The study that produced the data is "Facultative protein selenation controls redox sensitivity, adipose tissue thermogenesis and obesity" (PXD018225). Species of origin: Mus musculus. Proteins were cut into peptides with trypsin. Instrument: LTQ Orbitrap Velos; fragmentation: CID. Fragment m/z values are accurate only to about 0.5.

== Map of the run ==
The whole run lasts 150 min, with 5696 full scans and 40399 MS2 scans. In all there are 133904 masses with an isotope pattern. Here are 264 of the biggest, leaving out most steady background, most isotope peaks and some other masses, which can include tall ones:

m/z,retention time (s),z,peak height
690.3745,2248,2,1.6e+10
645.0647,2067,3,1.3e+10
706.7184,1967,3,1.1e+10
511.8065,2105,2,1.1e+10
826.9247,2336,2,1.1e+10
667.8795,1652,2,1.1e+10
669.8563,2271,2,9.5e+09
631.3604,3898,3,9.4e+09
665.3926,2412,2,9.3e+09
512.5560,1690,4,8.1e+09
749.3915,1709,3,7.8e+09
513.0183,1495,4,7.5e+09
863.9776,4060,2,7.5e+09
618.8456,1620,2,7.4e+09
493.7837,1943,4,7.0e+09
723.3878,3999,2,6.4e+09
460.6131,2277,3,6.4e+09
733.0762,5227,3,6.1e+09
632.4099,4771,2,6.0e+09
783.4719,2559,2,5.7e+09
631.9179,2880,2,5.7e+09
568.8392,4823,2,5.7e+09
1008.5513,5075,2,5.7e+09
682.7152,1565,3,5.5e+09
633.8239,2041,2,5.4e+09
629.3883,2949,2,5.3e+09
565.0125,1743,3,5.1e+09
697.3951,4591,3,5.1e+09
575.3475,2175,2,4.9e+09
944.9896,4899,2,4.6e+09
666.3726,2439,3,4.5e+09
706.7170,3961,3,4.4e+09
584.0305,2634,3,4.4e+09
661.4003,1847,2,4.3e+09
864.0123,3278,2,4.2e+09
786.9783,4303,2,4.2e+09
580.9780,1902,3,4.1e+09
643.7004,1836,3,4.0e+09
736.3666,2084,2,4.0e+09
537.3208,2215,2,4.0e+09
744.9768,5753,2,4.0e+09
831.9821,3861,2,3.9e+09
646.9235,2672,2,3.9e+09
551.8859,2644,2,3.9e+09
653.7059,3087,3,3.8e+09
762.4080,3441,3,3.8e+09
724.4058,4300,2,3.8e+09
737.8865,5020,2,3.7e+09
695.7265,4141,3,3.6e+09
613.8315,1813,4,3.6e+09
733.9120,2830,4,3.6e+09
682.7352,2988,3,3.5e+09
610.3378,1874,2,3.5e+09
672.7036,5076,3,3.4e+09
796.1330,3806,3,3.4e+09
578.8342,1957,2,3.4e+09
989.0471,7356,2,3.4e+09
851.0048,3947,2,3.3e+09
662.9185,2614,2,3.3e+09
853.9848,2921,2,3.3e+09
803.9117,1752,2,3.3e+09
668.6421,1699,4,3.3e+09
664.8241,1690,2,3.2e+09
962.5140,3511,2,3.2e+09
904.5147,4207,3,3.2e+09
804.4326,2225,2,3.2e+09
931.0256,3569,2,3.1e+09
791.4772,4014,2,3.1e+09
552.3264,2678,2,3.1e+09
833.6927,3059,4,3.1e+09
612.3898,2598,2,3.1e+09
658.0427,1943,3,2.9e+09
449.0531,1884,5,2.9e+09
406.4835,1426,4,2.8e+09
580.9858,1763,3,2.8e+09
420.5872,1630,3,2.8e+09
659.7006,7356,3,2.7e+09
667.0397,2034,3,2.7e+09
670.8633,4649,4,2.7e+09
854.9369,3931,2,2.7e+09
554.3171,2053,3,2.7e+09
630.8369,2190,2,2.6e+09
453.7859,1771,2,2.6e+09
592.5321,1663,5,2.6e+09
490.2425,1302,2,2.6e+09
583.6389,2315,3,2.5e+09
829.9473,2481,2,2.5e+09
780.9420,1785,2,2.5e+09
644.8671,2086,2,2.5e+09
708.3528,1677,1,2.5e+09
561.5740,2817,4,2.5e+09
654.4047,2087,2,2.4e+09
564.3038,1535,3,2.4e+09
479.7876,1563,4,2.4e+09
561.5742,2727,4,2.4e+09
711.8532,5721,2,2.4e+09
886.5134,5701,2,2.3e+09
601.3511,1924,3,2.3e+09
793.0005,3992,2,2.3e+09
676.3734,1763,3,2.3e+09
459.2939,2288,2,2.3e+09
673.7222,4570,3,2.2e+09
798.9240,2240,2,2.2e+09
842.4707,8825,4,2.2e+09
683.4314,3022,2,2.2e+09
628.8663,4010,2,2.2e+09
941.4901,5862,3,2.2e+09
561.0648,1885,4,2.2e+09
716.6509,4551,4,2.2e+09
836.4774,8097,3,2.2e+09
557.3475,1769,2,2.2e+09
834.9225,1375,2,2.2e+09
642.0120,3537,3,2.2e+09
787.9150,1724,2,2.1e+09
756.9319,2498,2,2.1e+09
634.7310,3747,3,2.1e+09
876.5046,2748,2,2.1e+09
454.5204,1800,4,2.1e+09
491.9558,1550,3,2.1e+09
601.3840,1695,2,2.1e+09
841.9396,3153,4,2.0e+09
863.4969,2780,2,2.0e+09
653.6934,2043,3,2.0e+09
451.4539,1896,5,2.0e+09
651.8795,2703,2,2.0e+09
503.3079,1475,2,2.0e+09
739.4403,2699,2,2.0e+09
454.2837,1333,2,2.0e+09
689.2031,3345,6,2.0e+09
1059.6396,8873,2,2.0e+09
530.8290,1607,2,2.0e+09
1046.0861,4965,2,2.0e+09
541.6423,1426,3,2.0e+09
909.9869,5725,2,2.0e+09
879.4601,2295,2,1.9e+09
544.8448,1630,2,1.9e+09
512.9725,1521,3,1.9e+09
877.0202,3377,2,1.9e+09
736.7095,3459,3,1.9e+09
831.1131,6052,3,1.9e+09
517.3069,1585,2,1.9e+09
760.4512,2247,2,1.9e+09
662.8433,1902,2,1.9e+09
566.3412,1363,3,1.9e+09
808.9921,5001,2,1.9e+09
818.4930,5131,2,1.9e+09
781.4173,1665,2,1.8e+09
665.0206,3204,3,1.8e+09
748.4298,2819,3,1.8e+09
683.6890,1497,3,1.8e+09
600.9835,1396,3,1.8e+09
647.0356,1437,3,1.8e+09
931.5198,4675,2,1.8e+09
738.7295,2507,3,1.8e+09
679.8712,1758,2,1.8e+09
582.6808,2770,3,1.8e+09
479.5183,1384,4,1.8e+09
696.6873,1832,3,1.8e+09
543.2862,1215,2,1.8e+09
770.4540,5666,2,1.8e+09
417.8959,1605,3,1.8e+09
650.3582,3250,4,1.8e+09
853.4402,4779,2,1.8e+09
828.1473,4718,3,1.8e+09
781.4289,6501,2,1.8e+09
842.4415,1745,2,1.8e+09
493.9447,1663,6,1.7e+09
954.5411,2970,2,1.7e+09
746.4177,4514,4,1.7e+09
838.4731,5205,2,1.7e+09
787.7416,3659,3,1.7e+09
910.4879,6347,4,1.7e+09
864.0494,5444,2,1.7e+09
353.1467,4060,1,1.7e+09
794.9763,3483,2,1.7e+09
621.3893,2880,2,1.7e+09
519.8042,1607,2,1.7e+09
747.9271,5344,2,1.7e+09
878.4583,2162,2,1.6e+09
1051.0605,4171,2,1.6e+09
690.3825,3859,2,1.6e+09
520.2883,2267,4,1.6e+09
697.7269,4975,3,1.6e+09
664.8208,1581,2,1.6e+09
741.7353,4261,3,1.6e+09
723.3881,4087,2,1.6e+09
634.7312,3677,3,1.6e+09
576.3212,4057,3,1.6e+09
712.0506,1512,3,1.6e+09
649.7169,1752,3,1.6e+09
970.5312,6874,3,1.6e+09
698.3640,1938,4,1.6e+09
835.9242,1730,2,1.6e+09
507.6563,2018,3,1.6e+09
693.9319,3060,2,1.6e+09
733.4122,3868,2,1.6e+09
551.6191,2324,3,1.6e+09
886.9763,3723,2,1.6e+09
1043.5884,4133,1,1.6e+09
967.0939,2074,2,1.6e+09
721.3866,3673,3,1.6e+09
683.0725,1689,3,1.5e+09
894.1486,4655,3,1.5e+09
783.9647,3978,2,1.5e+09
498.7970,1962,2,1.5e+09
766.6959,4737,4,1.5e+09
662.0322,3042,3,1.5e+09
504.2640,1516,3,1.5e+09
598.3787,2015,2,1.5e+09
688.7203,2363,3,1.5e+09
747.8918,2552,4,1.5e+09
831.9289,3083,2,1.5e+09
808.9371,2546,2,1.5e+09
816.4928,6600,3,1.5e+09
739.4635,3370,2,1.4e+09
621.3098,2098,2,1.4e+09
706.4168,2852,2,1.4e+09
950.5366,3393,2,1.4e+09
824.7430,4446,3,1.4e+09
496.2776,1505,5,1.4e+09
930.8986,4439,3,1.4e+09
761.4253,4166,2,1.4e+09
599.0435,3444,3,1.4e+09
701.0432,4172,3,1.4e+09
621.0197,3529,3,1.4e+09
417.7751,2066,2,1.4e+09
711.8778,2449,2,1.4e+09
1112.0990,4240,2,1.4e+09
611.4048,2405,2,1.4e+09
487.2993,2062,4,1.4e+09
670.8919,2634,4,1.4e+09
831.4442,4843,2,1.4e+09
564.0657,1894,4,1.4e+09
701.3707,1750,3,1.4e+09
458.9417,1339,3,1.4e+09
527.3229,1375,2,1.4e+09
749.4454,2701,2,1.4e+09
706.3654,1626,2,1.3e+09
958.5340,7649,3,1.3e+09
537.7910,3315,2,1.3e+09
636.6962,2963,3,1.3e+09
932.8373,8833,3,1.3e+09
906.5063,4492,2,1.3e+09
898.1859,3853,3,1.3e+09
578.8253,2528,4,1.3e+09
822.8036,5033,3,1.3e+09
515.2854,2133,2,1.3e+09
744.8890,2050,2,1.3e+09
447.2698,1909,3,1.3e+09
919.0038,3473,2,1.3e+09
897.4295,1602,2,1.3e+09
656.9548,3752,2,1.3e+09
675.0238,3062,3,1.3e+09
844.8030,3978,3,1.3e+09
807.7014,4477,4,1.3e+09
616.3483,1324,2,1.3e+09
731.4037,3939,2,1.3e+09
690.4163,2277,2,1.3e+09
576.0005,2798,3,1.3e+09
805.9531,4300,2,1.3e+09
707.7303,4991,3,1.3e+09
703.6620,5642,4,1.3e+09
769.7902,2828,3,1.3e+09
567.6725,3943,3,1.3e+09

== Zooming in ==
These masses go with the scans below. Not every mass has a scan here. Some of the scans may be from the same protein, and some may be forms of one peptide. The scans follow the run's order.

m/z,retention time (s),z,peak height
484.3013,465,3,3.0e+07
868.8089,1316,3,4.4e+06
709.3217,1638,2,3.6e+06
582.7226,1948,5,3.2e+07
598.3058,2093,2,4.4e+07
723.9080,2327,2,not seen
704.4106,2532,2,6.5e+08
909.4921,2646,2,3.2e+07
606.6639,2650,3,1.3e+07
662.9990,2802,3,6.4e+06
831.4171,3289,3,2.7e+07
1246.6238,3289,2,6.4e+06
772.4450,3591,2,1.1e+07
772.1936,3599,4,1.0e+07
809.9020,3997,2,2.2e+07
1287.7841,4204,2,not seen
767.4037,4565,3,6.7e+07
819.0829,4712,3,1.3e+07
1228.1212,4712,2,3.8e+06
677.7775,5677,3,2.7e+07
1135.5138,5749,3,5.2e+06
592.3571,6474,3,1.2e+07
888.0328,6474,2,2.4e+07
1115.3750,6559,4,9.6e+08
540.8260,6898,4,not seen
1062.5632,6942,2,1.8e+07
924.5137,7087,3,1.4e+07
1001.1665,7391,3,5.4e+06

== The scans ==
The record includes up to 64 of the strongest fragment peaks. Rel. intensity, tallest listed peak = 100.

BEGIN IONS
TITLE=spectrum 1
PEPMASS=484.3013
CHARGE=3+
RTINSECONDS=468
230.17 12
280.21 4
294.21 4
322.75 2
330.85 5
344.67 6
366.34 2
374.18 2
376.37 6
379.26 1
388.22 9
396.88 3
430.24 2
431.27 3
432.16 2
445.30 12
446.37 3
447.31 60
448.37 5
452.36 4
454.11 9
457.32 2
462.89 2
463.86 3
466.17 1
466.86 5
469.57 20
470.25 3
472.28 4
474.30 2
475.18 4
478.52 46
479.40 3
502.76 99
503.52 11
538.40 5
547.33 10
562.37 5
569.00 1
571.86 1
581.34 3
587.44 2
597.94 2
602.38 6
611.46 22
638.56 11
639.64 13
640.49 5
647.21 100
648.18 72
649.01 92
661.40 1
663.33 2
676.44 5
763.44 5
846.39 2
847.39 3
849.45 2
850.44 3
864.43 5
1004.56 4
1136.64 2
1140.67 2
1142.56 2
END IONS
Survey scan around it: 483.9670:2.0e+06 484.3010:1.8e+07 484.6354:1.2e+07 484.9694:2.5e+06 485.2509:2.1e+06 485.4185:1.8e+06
Suggested sequence: (tmt)-K(tmt)TSNDAK(tmt) - very strong, 99%
Source protein: Protein disulfide-isomerase A4 (Pdia4, P08003)
Matched peaks:
376.37 → y1
447.31 → y2
562.37 → y3
676.44 → y4
763.44 → y5
864.43 → y6
587.44 → b1
294.21 → b1²⁺
388.22 → b3²⁺
445.30 → b4²⁺
1004.56 → b5
502.76 → b5²⁺
538.40 → b6²⁺
478.52 → parent-H2O³⁺
448.37 → y2 M+1

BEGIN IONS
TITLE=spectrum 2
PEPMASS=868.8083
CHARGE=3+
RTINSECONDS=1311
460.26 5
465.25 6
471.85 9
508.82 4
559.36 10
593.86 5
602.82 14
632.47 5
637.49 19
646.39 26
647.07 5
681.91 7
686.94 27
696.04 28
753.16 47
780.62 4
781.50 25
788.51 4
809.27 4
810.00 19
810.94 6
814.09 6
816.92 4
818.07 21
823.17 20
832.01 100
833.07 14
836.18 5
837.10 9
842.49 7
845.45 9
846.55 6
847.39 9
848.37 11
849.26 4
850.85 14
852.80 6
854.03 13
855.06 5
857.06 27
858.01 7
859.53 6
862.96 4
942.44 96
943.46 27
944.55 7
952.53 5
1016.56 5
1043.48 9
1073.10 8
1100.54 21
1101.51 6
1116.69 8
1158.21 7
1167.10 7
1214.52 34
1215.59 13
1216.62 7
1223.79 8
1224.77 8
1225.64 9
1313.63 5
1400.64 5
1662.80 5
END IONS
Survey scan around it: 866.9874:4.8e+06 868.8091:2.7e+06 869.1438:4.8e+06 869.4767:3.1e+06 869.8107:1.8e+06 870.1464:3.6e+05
Suggested sequence: (tmt)-SK(tmt)SPASTSSVNGTPGSQLSTPR - very strong, 99%
Source protein: Serine/threonine-protein kinase DCLK1 (Dclk1, Q9JLM8)
Matched peaks:
460.26 → y4
788.51 → y7
845.45 → y8
942.44 → y9
471.85 → y9²⁺
1043.48 → y10
1100.54 → y11
1214.52 → y12
1313.63 → y13
1400.64 → y14
465.25 → b5²⁺
508.82 → b6²⁺
559.36 → b7²⁺
602.82 → b8²⁺
696.04 → b10²⁺
753.16 → b11²⁺
781.50 → b12²⁺
1662.80 → b13
832.01 → b13²⁺
952.53 → b16²⁺
1073.10 → b18²⁺
1116.69 → b19²⁺
1167.10 → b20²⁺
823.17 → b13-H2O²⁺
1158.21 → b20-H2O²⁺
646.39 → a2 or b9²⁺
862.96 → parent-H2O³⁺
846.55 → y8 M+1
943.46 → y9 M+1
1101.51 → y11 M+1

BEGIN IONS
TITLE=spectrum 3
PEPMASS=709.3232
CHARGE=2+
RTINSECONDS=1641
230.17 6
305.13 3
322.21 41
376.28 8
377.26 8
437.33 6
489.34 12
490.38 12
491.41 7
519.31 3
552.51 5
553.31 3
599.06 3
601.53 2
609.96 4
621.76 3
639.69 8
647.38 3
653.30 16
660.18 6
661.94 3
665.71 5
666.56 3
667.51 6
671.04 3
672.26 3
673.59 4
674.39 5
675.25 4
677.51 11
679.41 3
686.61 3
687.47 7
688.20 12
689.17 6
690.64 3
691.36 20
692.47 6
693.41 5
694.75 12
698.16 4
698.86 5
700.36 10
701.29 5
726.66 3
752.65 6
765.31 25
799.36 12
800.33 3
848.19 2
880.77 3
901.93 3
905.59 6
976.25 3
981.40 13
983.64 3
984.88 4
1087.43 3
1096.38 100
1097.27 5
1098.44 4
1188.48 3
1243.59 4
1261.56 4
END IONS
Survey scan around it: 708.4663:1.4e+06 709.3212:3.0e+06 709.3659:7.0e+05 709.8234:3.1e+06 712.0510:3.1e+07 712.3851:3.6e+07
Suggested sequence: (tmt)-TGMMDTDDFR - very strong, 99%
Source protein: F-actin cross-linking protein (Actn1, A1BN54)
Matched peaks:
322.21 → y2
437.33 → y3
653.30 → y5
1087.43 → y9
519.31 → b3
765.31 → b5
981.40 → b7
1096.38 → b8
1243.59 → b9
305.13 → y2-NH3
700.36 → parent-H2O²⁺
1097.27 → b8 M+1

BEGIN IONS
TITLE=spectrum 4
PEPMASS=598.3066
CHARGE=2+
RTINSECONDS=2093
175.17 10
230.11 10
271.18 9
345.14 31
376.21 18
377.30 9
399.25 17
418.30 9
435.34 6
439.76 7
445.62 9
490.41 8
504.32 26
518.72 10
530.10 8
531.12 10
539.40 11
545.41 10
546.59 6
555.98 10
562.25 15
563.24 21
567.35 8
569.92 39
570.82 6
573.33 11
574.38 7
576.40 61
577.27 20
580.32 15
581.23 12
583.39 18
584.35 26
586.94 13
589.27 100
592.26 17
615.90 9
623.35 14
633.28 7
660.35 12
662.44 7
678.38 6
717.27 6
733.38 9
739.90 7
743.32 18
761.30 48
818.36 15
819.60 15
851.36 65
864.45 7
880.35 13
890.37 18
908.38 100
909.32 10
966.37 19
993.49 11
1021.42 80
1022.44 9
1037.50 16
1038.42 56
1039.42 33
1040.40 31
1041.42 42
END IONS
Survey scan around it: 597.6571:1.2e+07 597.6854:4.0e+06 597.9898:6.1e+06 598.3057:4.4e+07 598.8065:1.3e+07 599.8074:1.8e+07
Suggested sequence: (tmt)-DC(nem)STFLR - very strong, 98%
Source protein: DNA-directed RNA polymerase II subunit RPB2 (Polr2b, Q8CFI7)
Matched peaks:
175.17 → y1
435.34 → y3
623.35 → y5
851.36 → y6
345.14 → b1
573.33 → b2
660.35 → b3
761.30 → b4
908.38 → b5
1021.42 → b6
271.18 → y2-NH3
743.32 → b4-H2O
890.37 → b5-H2O
880.35 → a5
993.49 → a6
589.27 → parent-H2O²⁺
909.32 → b5 M+1
1022.44 → b6 M+1

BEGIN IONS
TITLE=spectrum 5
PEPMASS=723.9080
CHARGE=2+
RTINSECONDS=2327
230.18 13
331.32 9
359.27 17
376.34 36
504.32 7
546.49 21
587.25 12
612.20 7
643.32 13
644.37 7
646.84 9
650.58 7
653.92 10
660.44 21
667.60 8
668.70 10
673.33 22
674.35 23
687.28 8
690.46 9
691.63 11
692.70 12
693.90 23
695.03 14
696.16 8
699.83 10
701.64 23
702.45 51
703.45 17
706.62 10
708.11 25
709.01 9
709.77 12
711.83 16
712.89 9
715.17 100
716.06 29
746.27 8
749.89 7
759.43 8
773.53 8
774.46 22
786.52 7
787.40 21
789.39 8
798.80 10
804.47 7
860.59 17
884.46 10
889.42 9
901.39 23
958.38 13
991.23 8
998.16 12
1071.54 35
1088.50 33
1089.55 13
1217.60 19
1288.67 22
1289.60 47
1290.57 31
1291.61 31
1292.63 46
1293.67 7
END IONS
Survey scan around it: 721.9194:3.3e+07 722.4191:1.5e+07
Suggested sequence: (tmt)-EC(nem)SINGLK(tmt) - very strong, 99%
Source protein: Phospholipid-transporting ATPase IF (Atp11b, Q6DFW5)
Matched peaks:
376.34 → y1
546.49 → y3
660.44 → y4
773.53 → y5
860.59 → y6
1088.50 → y7
359.27 → b1
587.25 → b2
674.35 → b3
787.40 → b4
901.39 → b5
958.38 → b6
1071.54 → b7
884.46 → b5-NH3
331.32 → a1
759.43 → a4
715.17 → parent-H2O²⁺
1089.55 → y7 M+1

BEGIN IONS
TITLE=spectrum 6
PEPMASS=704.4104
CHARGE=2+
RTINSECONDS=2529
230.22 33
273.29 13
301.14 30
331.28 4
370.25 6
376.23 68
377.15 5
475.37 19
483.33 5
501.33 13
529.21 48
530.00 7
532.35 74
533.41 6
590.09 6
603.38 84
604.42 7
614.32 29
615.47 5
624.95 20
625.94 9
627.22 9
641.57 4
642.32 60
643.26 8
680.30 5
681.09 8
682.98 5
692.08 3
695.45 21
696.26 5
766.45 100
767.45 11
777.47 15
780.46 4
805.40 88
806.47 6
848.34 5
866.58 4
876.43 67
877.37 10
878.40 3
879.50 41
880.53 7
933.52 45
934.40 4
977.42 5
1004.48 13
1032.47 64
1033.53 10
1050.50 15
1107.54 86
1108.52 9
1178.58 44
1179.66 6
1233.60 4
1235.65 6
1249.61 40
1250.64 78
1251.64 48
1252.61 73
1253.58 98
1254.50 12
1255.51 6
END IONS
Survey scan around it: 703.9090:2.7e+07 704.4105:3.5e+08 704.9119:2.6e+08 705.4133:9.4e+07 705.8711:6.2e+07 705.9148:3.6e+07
Suggested sequence: (tmt)-AC(nem)LYAGVK(tmt) - very strong, 99%
Source protein: Glutamine synthetase (Glul, P15105)
Matched peaks:
376.23 → y1
475.37 → y2
532.35 → y3
603.38 → y4
766.45 → y5
879.50 → y6
1107.54 → y7
301.14 → b1
529.21 → b2
642.32 → b3
805.40 → b4
876.43 → b5
933.52 → b6
1032.47 → b7
273.29 → a1
501.33 → a2
614.32 → a3
777.47 → a4
848.34 → a5
1004.48 → a7
695.45 → parent-H2O²⁺
377.15 → y1 M+1
533.41 → y3 M+1
604.42 → y4 M+1
643.26 → b3 M+1
767.45 → y5 M+1
806.47 → b4 M+1
877.37 → b5 M+1
880.53 → y6 M+1
934.40 → b6 M+1
1033.53 → b7 M+1
1108.52 → y7 M+1

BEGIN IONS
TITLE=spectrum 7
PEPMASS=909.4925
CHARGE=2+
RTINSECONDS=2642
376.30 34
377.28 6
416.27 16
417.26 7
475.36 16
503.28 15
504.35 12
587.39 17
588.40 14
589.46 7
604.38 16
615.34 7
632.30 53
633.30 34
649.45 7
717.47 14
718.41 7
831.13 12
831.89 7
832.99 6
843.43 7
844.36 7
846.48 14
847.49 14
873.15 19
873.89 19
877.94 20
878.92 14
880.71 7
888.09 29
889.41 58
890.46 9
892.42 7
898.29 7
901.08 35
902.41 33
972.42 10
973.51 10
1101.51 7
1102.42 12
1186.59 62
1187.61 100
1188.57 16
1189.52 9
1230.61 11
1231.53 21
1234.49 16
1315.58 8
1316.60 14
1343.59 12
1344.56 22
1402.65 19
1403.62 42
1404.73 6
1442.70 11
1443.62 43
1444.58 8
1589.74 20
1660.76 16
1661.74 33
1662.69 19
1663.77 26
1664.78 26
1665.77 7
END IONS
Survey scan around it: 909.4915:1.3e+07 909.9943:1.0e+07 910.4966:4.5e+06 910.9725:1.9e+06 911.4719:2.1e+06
Suggested sequence: (tmt)-WSEPNEEELVK(tmt) - very strong, 99%
Source protein: Flap endonuclease 1 (Fen1, Q8C5X6)
Matched peaks:
376.30 → y1
475.36 → y2
588.40 → y3
717.47 → y4
846.48 → y5
1186.59 → y8
1402.65 → y10
416.27 → b1
503.28 → b2
632.30 → b3
843.43 → b5
972.42 → b6
1101.51 → b7
1230.61 → b8
1343.59 → b9
1442.70 → b10
649.45 → y9-H2O²⁺
615.34 → b3-NH3
604.38 → a3
377.28 → y1 M+1
718.41 → y4 M+1

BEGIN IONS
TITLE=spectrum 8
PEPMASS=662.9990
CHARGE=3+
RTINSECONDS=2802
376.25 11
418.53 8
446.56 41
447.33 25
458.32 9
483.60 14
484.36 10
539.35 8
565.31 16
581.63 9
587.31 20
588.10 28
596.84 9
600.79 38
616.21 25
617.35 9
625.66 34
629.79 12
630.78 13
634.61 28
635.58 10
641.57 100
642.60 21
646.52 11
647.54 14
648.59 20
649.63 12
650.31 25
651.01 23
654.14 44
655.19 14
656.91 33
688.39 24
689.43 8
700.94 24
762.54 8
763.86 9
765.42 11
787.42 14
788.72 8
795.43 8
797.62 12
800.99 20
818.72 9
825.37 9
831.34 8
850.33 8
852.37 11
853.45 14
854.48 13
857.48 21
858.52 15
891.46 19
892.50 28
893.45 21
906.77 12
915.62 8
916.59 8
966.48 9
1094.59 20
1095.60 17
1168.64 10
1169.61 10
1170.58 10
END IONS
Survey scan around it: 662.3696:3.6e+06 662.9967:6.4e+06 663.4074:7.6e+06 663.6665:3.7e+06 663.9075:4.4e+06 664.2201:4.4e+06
Suggested sequence: RPSANC(nem)DPYAVTEAIVR - very strong, 99%
Source protein: Glutamine synthetase (Glul, P15105)
Matched peaks:
458.32 → y4
587.31 → y5
688.39 → y6
787.42 → y7
788.72 → y13²⁺
966.48 → b8
565.31 → b9²⁺
600.79 → b10²⁺
650.31 → b11²⁺
700.94 → b12²⁺
765.42 → b13²⁺
800.99 → b14²⁺
857.48 → b15²⁺
852.37 → b7-NH3
641.57 → b11-H2O²⁺
656.91 → parent-H2O³⁺
689.43 → y6 M+1

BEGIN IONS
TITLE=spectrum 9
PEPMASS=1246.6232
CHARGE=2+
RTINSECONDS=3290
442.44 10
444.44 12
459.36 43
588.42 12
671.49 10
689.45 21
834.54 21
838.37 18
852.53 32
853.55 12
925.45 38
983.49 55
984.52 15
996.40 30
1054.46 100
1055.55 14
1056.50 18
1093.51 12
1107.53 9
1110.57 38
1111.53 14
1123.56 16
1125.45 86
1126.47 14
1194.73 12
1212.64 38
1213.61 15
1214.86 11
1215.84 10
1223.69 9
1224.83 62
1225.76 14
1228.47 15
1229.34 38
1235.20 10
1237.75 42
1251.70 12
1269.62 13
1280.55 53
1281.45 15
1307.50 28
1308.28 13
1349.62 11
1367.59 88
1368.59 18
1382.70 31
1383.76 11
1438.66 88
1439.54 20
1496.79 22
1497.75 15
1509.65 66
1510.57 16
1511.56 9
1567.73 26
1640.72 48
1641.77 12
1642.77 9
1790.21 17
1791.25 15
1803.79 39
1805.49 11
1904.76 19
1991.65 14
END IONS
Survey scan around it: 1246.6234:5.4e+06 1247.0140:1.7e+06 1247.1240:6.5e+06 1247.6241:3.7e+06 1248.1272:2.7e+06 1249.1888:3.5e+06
Suggested sequence: (tmt)-TIGSTYMAASGLNASTYDQVGR - very strong, 99%
Source protein: Adenylate cyclase type 6 (Adcy6, Q01341)
Matched peaks:
459.36 → y4
838.37 → y7
925.45 → y8
996.40 → y9
1110.57 → y10
1223.69 → y11
1280.55 → y12
1367.59 → y13
1438.66 → y14
1509.65 → y15
1640.72 → y16
1803.79 → y17
1904.76 → y18
444.44 → b2
588.42 → b4
689.45 → b5
852.53 → b6
983.49 → b7
1054.46 → b8
1125.45 → b9
1212.64 → b10
1269.62 → b11
1382.70 → b12
1496.79 → b13
1567.73 → b14
1093.51 → y10-NH3
1349.62 → y13-H2O
671.49 → b5-H2O
834.54 → b6-H2O
1107.53 → b9-H2O
1237.75 → parent-H2O²⁺
853.55 → b6 M+1
984.52 → b7 M+1
1055.55 → b8 M+1
1111.53 → y10 M+1
1126.47 → b9 M+1
1213.61 → b10 M+1
1281.45 → y12 M+1
1368.59 → y13 M+1
1383.76 → b12 M+1
1439.54 → y14 M+1
1497.75 → b13 M+1
1510.57 → y15 M+1
1641.77 → y16 M+1

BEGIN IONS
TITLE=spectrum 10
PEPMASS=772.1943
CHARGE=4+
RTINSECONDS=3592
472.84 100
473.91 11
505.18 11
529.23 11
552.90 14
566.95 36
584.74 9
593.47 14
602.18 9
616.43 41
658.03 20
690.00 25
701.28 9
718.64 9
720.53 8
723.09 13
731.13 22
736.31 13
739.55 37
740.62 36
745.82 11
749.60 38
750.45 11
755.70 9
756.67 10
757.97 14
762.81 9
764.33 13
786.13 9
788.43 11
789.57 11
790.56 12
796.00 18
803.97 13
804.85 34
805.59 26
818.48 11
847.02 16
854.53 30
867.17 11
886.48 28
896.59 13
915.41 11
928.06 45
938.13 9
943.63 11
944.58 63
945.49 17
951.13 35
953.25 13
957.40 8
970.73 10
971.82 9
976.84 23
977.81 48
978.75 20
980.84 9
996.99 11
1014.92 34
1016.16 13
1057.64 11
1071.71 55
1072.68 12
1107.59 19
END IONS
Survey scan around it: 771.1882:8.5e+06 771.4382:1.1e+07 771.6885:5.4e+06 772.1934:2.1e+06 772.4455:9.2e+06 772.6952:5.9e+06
Suggested sequence: (tmt)-K(tmt)LEDGMVFTEYEQIPNK(tmt)K(tmt) - very strong, 99%
Source protein: Tyrosine-protein phosphatase non-receptor type 14 (Ptpn14, Q62130)
Matched peaks:
1057.64 → y5
739.55 → y8²⁺
803.97 → y9²⁺
854.53 → y10²⁺
928.06 → y11²⁺
977.81 → y12²⁺
566.95 → b6²⁺
616.43 → b7²⁺
804.85 → b10²⁺
886.48 → b11²⁺
951.13 → b12²⁺
1014.92 → b13²⁺
472.84 → b4²⁺ or y4²⁺
944.58 → y4 or b4
1071.71 → y14²⁺ or b14²⁺

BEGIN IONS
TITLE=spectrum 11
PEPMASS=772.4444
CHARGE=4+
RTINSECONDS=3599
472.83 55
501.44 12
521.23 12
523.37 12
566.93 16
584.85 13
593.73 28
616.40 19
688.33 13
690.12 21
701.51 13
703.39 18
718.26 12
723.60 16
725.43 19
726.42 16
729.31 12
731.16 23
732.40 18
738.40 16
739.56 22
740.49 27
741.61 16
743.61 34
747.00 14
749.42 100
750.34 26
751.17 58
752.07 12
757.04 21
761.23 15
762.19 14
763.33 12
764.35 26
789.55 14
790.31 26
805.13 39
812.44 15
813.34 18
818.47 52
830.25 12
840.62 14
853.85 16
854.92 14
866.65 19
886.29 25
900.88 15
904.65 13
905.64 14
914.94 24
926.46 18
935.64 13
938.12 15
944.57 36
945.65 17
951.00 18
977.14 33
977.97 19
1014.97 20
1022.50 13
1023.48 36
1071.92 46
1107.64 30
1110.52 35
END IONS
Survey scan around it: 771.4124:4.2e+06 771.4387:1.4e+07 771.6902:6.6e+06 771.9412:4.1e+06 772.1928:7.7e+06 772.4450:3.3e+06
Suggested sequence: (tmt)-K(tmt)LEDGMVFTEYEQIPNK(tmt)K(tmt) as its M+1 isotope - very strong, 99%
Source protein: Tyrosine-protein phosphatase non-receptor type 14 (Ptpn14, Q62130)
Matched peaks:
501.44 → b5²⁺
566.93 → b6²⁺
616.40 → b7²⁺
740.49 → b9²⁺
805.13 → b10²⁺
951.00 → b12²⁺
1014.97 → b13²⁺
472.83 → b4²⁺ or y4²⁺
944.57 → y4 or b4
1071.92 → y14²⁺ or b14²⁺

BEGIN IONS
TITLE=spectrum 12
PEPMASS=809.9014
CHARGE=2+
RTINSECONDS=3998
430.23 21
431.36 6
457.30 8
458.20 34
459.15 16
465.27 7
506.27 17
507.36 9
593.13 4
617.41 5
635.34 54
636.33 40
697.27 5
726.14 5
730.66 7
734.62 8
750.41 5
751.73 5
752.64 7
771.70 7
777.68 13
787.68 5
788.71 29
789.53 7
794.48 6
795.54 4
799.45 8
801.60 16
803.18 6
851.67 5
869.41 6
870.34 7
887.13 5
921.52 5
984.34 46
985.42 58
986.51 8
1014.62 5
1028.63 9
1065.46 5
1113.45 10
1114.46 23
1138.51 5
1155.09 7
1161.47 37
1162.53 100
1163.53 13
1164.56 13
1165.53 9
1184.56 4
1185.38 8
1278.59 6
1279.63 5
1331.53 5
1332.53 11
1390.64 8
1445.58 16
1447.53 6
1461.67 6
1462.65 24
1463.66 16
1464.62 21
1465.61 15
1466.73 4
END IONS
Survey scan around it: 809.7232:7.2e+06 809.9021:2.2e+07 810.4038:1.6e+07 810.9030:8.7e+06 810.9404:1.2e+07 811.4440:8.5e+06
Suggested sequence: (tmt)-C(nem)PWQDEAFIR - very strong, 99%
Source protein: Adenylate cyclase type 6 (Adcy6, Q01341)
Matched peaks:
506.27 → y4
635.34 → y5
750.41 → y6
1161.47 → y9
458.20 → b1
869.41 → b4
984.34 → b5
1113.45 → b6
1184.56 → b7
1331.53 → b8
617.41 → y5-H2O
430.23 → a1

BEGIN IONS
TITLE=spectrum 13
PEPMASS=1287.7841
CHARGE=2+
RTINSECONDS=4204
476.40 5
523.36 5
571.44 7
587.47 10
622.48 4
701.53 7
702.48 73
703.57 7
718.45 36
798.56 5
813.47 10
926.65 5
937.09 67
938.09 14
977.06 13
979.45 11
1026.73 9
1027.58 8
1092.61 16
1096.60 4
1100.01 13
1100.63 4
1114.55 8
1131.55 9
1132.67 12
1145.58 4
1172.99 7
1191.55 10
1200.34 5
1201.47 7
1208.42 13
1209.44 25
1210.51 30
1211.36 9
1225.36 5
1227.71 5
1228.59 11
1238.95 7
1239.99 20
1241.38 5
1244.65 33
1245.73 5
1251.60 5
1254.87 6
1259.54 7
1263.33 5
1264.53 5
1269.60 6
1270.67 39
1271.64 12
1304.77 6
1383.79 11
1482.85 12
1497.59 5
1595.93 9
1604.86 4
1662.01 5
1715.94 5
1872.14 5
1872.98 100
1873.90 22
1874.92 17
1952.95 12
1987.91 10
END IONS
Suggested sequence: (tmt)-K(tmt)DPNK(tmt)LVLC(nem)EVFK(tmt) - very strong, 99%
Source protein: Glutamine synthetase (Glul, P15105)
Matched peaks:
523.36 → y2
622.48 → y3
979.45 → y5
1092.61 → y6
1191.55 → y7
1304.77 → y8
1662.01 → y9
1872.98 → y11
937.09 → y11²⁺
1987.91 → y12
702.48 → b2
1270.67 → b5
1383.79 → b6
1482.85 → b7
1595.93 → b8
798.56 → b8²⁺
1952.95 → b10
977.06 → b10²⁺
1026.73 → b11²⁺
1100.01 → b12²⁺
587.47 → b1 or y7-H2O²⁺
703.57 → b2 M+1
1271.64 → b5 M+1
1873.90 → y11 M+1

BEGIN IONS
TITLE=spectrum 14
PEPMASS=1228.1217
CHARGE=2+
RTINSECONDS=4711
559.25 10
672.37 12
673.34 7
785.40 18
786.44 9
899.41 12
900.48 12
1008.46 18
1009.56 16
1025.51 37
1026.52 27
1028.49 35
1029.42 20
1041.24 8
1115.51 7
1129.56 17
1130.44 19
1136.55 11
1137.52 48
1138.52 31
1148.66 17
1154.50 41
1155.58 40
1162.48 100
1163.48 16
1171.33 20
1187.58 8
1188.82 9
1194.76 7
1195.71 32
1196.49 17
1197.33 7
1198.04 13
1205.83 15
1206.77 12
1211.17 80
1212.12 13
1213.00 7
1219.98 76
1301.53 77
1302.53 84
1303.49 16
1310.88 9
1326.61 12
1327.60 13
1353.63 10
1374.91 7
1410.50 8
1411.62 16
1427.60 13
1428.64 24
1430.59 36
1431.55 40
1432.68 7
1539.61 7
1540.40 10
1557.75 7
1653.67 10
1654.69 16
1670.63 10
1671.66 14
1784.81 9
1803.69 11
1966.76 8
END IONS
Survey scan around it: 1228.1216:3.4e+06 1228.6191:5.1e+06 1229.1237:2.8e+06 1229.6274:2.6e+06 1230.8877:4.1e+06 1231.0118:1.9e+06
Suggested sequence: (tmt)-TC(nem)LLNETGDEPFQYK(tmt)N - very strong, 99%
Source protein: Glutamine synthetase (Glul, P15105)
Matched peaks:
1025.51 → y6
1154.50 → y7
1326.61 → y9
1427.60 → y10
1670.63 → y12
559.25 → b2
672.37 → b3
785.40 → b4
899.41 → b5
1028.49 → b6
1129.56 → b7
1301.53 → b9
1430.59 → b10
1008.46 → y6-NH3
1136.55 → y7-H2O
1137.52 → y7-NH3
1539.61 → y11-NH3
1653.67 → y12-NH3
1784.81 → b13-H2O
1219.98 → parent-NH3²⁺
786.44 → b4 M+1
1026.52 → y6 M+1
1029.42 → b6 M+1
1138.52 → y7-NH3 M+1
1431.55 → b10 M+1

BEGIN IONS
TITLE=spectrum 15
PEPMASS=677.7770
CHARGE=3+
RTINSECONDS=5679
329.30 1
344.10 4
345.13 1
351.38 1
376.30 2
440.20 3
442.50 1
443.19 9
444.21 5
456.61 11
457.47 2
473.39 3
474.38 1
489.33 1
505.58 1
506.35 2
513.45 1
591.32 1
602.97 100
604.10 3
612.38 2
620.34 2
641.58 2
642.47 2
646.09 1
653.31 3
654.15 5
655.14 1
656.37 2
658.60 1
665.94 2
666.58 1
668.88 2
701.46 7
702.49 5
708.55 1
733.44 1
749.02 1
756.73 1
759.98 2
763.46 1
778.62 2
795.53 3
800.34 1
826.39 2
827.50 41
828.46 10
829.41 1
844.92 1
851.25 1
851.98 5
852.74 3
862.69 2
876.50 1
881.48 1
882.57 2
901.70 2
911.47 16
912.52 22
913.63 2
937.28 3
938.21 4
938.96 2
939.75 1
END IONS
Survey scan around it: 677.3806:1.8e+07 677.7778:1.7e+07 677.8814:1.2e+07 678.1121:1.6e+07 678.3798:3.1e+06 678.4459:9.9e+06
Suggested sequence: (tmt)-VIAPLRLPDPQILK(tmt) - very strong, 98%
Source protein: Progranulin (Grn, P28798)
Matched peaks:
376.30 → y1
827.50 → y5
759.98 → y11²⁺
795.53 → y12²⁺
851.98 → y13²⁺
602.97 → b9²⁺

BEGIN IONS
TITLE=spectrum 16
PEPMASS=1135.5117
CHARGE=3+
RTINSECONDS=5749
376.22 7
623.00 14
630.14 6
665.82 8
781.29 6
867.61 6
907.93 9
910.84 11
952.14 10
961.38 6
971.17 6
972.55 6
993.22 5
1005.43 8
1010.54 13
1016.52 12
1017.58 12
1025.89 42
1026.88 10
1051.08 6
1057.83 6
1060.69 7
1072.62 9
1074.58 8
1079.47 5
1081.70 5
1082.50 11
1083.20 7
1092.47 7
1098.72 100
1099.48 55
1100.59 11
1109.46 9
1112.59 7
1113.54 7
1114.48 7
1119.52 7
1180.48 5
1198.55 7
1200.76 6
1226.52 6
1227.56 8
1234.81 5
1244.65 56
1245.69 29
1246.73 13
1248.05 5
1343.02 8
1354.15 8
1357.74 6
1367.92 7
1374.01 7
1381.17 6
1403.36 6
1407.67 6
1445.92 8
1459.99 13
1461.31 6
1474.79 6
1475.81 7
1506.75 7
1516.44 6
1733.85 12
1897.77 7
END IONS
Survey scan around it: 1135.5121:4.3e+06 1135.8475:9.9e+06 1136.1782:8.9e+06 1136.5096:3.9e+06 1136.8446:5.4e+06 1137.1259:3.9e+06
Suggested sequence: no peptide assigned

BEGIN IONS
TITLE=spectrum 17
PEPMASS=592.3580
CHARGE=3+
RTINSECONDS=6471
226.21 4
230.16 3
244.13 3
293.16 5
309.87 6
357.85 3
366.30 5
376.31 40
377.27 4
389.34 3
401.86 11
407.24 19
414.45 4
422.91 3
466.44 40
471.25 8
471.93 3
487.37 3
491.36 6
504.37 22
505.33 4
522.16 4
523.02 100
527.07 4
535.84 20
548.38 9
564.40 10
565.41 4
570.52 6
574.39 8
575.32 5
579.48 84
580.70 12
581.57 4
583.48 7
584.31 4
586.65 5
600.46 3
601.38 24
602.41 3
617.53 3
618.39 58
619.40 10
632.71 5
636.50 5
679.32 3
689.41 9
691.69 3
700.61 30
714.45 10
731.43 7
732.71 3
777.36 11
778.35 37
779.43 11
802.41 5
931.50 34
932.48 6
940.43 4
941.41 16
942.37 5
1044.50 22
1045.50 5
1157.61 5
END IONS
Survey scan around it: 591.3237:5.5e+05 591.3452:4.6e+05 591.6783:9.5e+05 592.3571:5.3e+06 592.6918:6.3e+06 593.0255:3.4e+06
Suggested sequence: (tmt)-TMNILELINQK(tmt) - very strong, 99%
Source protein: Phospholipid-transporting ATPase IF (Atp11b, Q6DFW5)
Matched peaks:
376.31 → y1
504.37 → y2
618.39 → y3
731.43 → y4
366.30 → y4²⁺
422.91 → y5²⁺
689.41 → b4
802.41 → b5
401.86 → b5²⁺
931.50 → b6
466.44 → b6²⁺
1044.50 → b7
523.02 → b7²⁺
1157.61 → b8
579.48 → b8²⁺
636.50 → b9²⁺
700.61 → b10²⁺
601.38 → y3-NH3
548.38 → a3
714.45 → y4-NH3 or y10-NH3²⁺
377.27 → y1 M+1
505.33 → y2 M+1
602.41 → y3-NH3 M+1
619.40 → y3 M+1
932.48 → b6 M+1
1045.50 → b7 M+1

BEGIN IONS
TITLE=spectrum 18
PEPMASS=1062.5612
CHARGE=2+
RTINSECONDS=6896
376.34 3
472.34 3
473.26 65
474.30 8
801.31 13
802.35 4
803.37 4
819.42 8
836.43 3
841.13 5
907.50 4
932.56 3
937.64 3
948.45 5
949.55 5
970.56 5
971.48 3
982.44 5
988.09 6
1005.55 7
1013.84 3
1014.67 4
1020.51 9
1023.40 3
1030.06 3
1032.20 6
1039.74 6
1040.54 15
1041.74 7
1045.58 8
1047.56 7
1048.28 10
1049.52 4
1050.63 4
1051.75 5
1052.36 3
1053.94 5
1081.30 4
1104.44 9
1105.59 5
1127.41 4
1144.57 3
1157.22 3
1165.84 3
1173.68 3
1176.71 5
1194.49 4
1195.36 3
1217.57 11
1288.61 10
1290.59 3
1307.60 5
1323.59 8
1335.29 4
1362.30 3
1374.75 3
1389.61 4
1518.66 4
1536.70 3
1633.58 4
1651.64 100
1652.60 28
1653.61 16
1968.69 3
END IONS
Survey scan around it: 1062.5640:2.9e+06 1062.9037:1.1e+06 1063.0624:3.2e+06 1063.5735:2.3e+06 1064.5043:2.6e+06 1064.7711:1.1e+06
Suggested sequence: (tmt)-VC(nem)EDFGVIATFDPK(tmt) - very strong, 99%
Source protein: Glutamine synthetase (Glul, P15105)
Matched peaks:
376.34 → y1
473.26 → y2
836.43 → y5
907.50 → y6
1020.51 → y7
1176.71 → y9
1323.59 → y10
801.31 → b4
948.45 → b5
1005.55 → b6
1104.44 → b7
1217.57 → b8
1288.61 → b9
1389.61 → b10
1536.70 → b11
1651.64 → b12
819.42 → y5-NH3
1518.66 → b11-H2O
474.30 → y2 M+1
802.35 → b4 M+1
1105.59 → b7 M+1
1652.60 → b12 M+1

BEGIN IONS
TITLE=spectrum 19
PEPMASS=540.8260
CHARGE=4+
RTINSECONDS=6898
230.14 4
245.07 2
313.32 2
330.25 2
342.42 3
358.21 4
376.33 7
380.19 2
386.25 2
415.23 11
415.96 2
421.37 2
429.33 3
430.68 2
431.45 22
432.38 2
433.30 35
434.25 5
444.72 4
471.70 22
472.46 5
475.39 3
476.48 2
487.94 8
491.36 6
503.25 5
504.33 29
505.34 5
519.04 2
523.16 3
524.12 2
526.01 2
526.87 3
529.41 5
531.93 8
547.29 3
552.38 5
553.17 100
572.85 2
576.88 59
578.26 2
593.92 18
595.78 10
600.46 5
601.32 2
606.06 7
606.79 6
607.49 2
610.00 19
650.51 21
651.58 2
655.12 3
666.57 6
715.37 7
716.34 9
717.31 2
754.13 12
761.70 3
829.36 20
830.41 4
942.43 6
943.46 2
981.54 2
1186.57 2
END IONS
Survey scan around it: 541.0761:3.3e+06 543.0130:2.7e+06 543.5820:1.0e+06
Suggested sequence: (tmt)-DIEEIIDELK(tmt)AGK(tmt) - very strong, 99%
Source protein: NADH dehydrogenase [ubiquinone] flavoprotein 2, mitochondrial (Ndufv2, Q9D6J6)
Matched peaks:
376.33 → y1
433.30 → y2
504.33 → y3
431.45 → y4²⁺
487.94 → y5²⁺
552.38 → y6²⁺
610.00 → y7²⁺
666.57 → y8²⁺
716.34 → b4
829.36 → b5
942.43 → b6
471.70 → b6²⁺
529.41 → b7²⁺
1186.57 → b8
593.92 → b8²⁺
650.51 → b9²⁺
358.21 → y1-H2O
415.23 → y2-H2O or b5²⁺
434.25 → y2 M+1
505.34 → y3 M+1
717.31 → b4 M+1
830.41 → b5 M+1
943.46 → b6 M+1

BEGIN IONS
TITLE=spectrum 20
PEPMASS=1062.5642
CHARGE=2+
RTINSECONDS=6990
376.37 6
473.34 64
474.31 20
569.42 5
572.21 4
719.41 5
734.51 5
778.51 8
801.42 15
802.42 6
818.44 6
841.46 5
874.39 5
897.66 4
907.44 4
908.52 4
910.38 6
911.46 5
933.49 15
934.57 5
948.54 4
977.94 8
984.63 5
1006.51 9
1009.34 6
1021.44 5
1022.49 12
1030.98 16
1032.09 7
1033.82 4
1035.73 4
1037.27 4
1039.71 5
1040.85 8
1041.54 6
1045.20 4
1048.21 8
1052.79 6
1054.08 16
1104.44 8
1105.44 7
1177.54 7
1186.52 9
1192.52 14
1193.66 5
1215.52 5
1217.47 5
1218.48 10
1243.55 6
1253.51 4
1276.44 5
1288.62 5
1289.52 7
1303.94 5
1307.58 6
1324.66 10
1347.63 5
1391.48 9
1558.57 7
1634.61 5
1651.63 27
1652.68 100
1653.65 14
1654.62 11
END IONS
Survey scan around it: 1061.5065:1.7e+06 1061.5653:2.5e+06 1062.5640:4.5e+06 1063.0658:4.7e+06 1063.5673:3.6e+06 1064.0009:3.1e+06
The same precursor as scan 18, but 2 min later. The peaks in common include scan 18's b5, b7, b8, b9, b12, y1, y2 and y6.
Suggested sequence: (tmt)-VC(nem)EDFGVIATFDPK(tmt) - very strong, 99%
Source protein: Glutamine synthetase (Glul, P15105)
Matched peaks:
376.37 → y1
473.34 → y2
907.44 → y6
801.42 → b4
948.54 → b5
1104.44 → b7
1217.47 → b8
1288.62 → b9
1651.63 → b12
818.44 → y5-H2O
474.31 → y2 M+1
802.42 → b4 M+1
1105.44 → b7 M+1

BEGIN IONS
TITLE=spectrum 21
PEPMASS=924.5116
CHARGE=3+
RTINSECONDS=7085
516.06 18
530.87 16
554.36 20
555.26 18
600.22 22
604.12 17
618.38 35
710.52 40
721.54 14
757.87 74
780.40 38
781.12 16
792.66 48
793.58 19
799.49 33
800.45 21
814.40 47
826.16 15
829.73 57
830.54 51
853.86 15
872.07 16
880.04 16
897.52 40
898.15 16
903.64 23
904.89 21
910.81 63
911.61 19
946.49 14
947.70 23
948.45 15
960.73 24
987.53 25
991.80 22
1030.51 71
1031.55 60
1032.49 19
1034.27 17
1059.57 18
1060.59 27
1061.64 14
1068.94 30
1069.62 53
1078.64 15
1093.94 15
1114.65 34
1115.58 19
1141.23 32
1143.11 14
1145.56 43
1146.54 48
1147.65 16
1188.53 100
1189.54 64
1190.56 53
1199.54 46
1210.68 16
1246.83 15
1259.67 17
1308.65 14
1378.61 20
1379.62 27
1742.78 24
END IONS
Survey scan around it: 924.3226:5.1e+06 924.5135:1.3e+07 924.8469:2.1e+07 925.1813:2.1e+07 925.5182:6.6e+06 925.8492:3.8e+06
Suggested sequence: (tmt)-EAQQLFLEPEVLDPESVELK(tmt) - strong, 90%
Source protein: Flap endonuclease 1 (Fen1, Q8C5X6)
Matched peaks:
618.38 → y3
1030.51 → y7
1145.56 → y8
792.66 → y12²⁺
987.53 → y15²⁺
799.49 → b5
946.49 → b6
1059.57 → b7
1188.53 → b8
757.87 → b11²⁺
814.40 → b12²⁺
800.45 → b5 M+1
1189.54 → b8 M+1

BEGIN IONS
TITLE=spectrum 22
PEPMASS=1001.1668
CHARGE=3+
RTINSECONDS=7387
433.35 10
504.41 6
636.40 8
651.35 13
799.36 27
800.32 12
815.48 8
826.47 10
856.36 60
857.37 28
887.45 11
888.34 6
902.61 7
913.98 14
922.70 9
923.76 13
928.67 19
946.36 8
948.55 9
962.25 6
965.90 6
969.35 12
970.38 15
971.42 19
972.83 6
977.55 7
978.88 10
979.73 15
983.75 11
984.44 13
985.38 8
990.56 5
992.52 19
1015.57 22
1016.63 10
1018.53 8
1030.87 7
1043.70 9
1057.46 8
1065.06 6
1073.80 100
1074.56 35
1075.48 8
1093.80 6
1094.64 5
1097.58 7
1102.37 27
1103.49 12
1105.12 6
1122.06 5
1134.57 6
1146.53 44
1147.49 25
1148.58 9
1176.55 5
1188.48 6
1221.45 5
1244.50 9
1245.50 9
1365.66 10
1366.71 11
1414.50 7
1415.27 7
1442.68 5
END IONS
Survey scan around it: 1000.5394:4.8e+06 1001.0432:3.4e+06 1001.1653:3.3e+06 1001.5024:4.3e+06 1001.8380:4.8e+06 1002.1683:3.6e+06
Suggested sequence: (tmt)-ITGTNAEVMPAQWEFQIGPC(nem)EGIR - strong, 90%
Source protein: Glutamine synthetase (Glul, P15105)
Matched peaks:
799.36 → y6
856.36 → y7
969.35 → y8
1097.58 → y9
1244.50 → y10
928.67 → y15²⁺
1043.70 → y17²⁺
1015.57 → b8
1146.53 → b9
1442.68 → b12
1073.80 → b17²⁺
1102.37 → b18²⁺
1134.57 → y19-H2O²⁺
800.32 → y6 M+1
857.37 → y7 M+1
1016.63 → b8 M+1
1147.49 → b9 M+1

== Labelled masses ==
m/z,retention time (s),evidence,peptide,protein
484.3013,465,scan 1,(tmt)-K(tmt)TSNDAK(tmt),Pdia4
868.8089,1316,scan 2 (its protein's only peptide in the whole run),(tmt)-SK(tmt)SPASTSSVNGTPGSQLSTPR,Dclk1 (rests on one peptide)
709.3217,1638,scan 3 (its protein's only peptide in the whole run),(tmt)-TGMMDTDDFR,Actn1 (rests on one peptide)
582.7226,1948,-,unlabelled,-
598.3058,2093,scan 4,(tmt)-DC(nem)STFLR,Polr2b
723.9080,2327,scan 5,(tmt)-EC(nem)SINGLK(tmt),Atp11b
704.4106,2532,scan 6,(tmt)-AC(nem)LYAGVK(tmt),Glul
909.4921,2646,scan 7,(tmt)-WSEPNEEELVK(tmt),Fen1
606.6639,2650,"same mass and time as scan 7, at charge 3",(tmt)-WSEPNEEELVK(tmt),Fen1
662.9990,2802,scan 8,RPSANC(nem)DPYAVTEAIVR,Glul
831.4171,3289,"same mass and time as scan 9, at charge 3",(tmt)-TIGSTYMAASGLNASTYDQVGR,Adcy6
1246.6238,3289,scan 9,(tmt)-TIGSTYMAASGLNASTYDQVGR,Adcy6
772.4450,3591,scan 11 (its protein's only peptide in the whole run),(tmt)-K(tmt)LEDGMVFTEYEQIPNK(tmt)K(tmt) as its M+1 isotope,Ptpn14 (rests on one peptide)
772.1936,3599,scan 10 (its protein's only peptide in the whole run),(tmt)-K(tmt)LEDGMVFTEYEQIPNK(tmt)K(tmt),Ptpn14 (rests on one peptide)
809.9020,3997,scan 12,(tmt)-C(nem)PWQDEAFIR,Adcy6
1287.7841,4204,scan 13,(tmt)-K(tmt)DPNK(tmt)LVLC(nem)EVFK(tmt),Glul
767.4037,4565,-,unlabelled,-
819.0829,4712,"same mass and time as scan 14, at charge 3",(tmt)-TC(nem)LLNETGDEPFQYK(tmt)N,Glul
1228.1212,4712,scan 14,(tmt)-TC(nem)LLNETGDEPFQYK(tmt)N,Glul
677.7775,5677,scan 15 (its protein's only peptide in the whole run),(tmt)-VIAPLRLPDPQILK(tmt),Grn (rests on one peptide)
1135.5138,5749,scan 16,unlabelled,-
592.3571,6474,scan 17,(tmt)-TMNILELINQK(tmt),Atp11b
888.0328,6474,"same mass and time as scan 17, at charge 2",(tmt)-TMNILELINQK(tmt),Atp11b
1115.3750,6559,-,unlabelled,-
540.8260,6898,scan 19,(tmt)-DIEEIIDELK(tmt)AGK(tmt),Ndufv2
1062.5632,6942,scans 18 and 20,(tmt)-VC(nem)EDFGVIATFDPK(tmt),Glul
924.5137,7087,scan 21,(tmt)-EAQQLFLEPEVLDPESVELK(tmt),Fen1
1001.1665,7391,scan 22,(tmt)-ITGTNAEVMPAQWEFQIGPC(nem)EGIR,Glul

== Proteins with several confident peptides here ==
- Scans 5 and 17: 2 peptides of Phospholipid-transporting ATPase IF (Atp11b, Q6DFW5). These scans cover residues 421-428 and 725-735 of its 1175 residues.
- Scans 6, 8, 13, 14, 18, 20 and 22: 6 peptides of Glutamine synthetase (Glul, P15105). These scans cover residues 91-103, 182-213, 228-241 and 341-373 of its 373 residues.
- Scans 7 and 21: 2 peptides of Flap endonuclease 1 (Fen1, Q8C5X6). These scans cover residues 278-308 of its 411 residues.
- Scans 9 and 12: 2 peptides of Adenylate cyclase type 6 (Adcy6, Q01341). These scans cover residues 62-71 and 1029-1050 of its 1165 residues.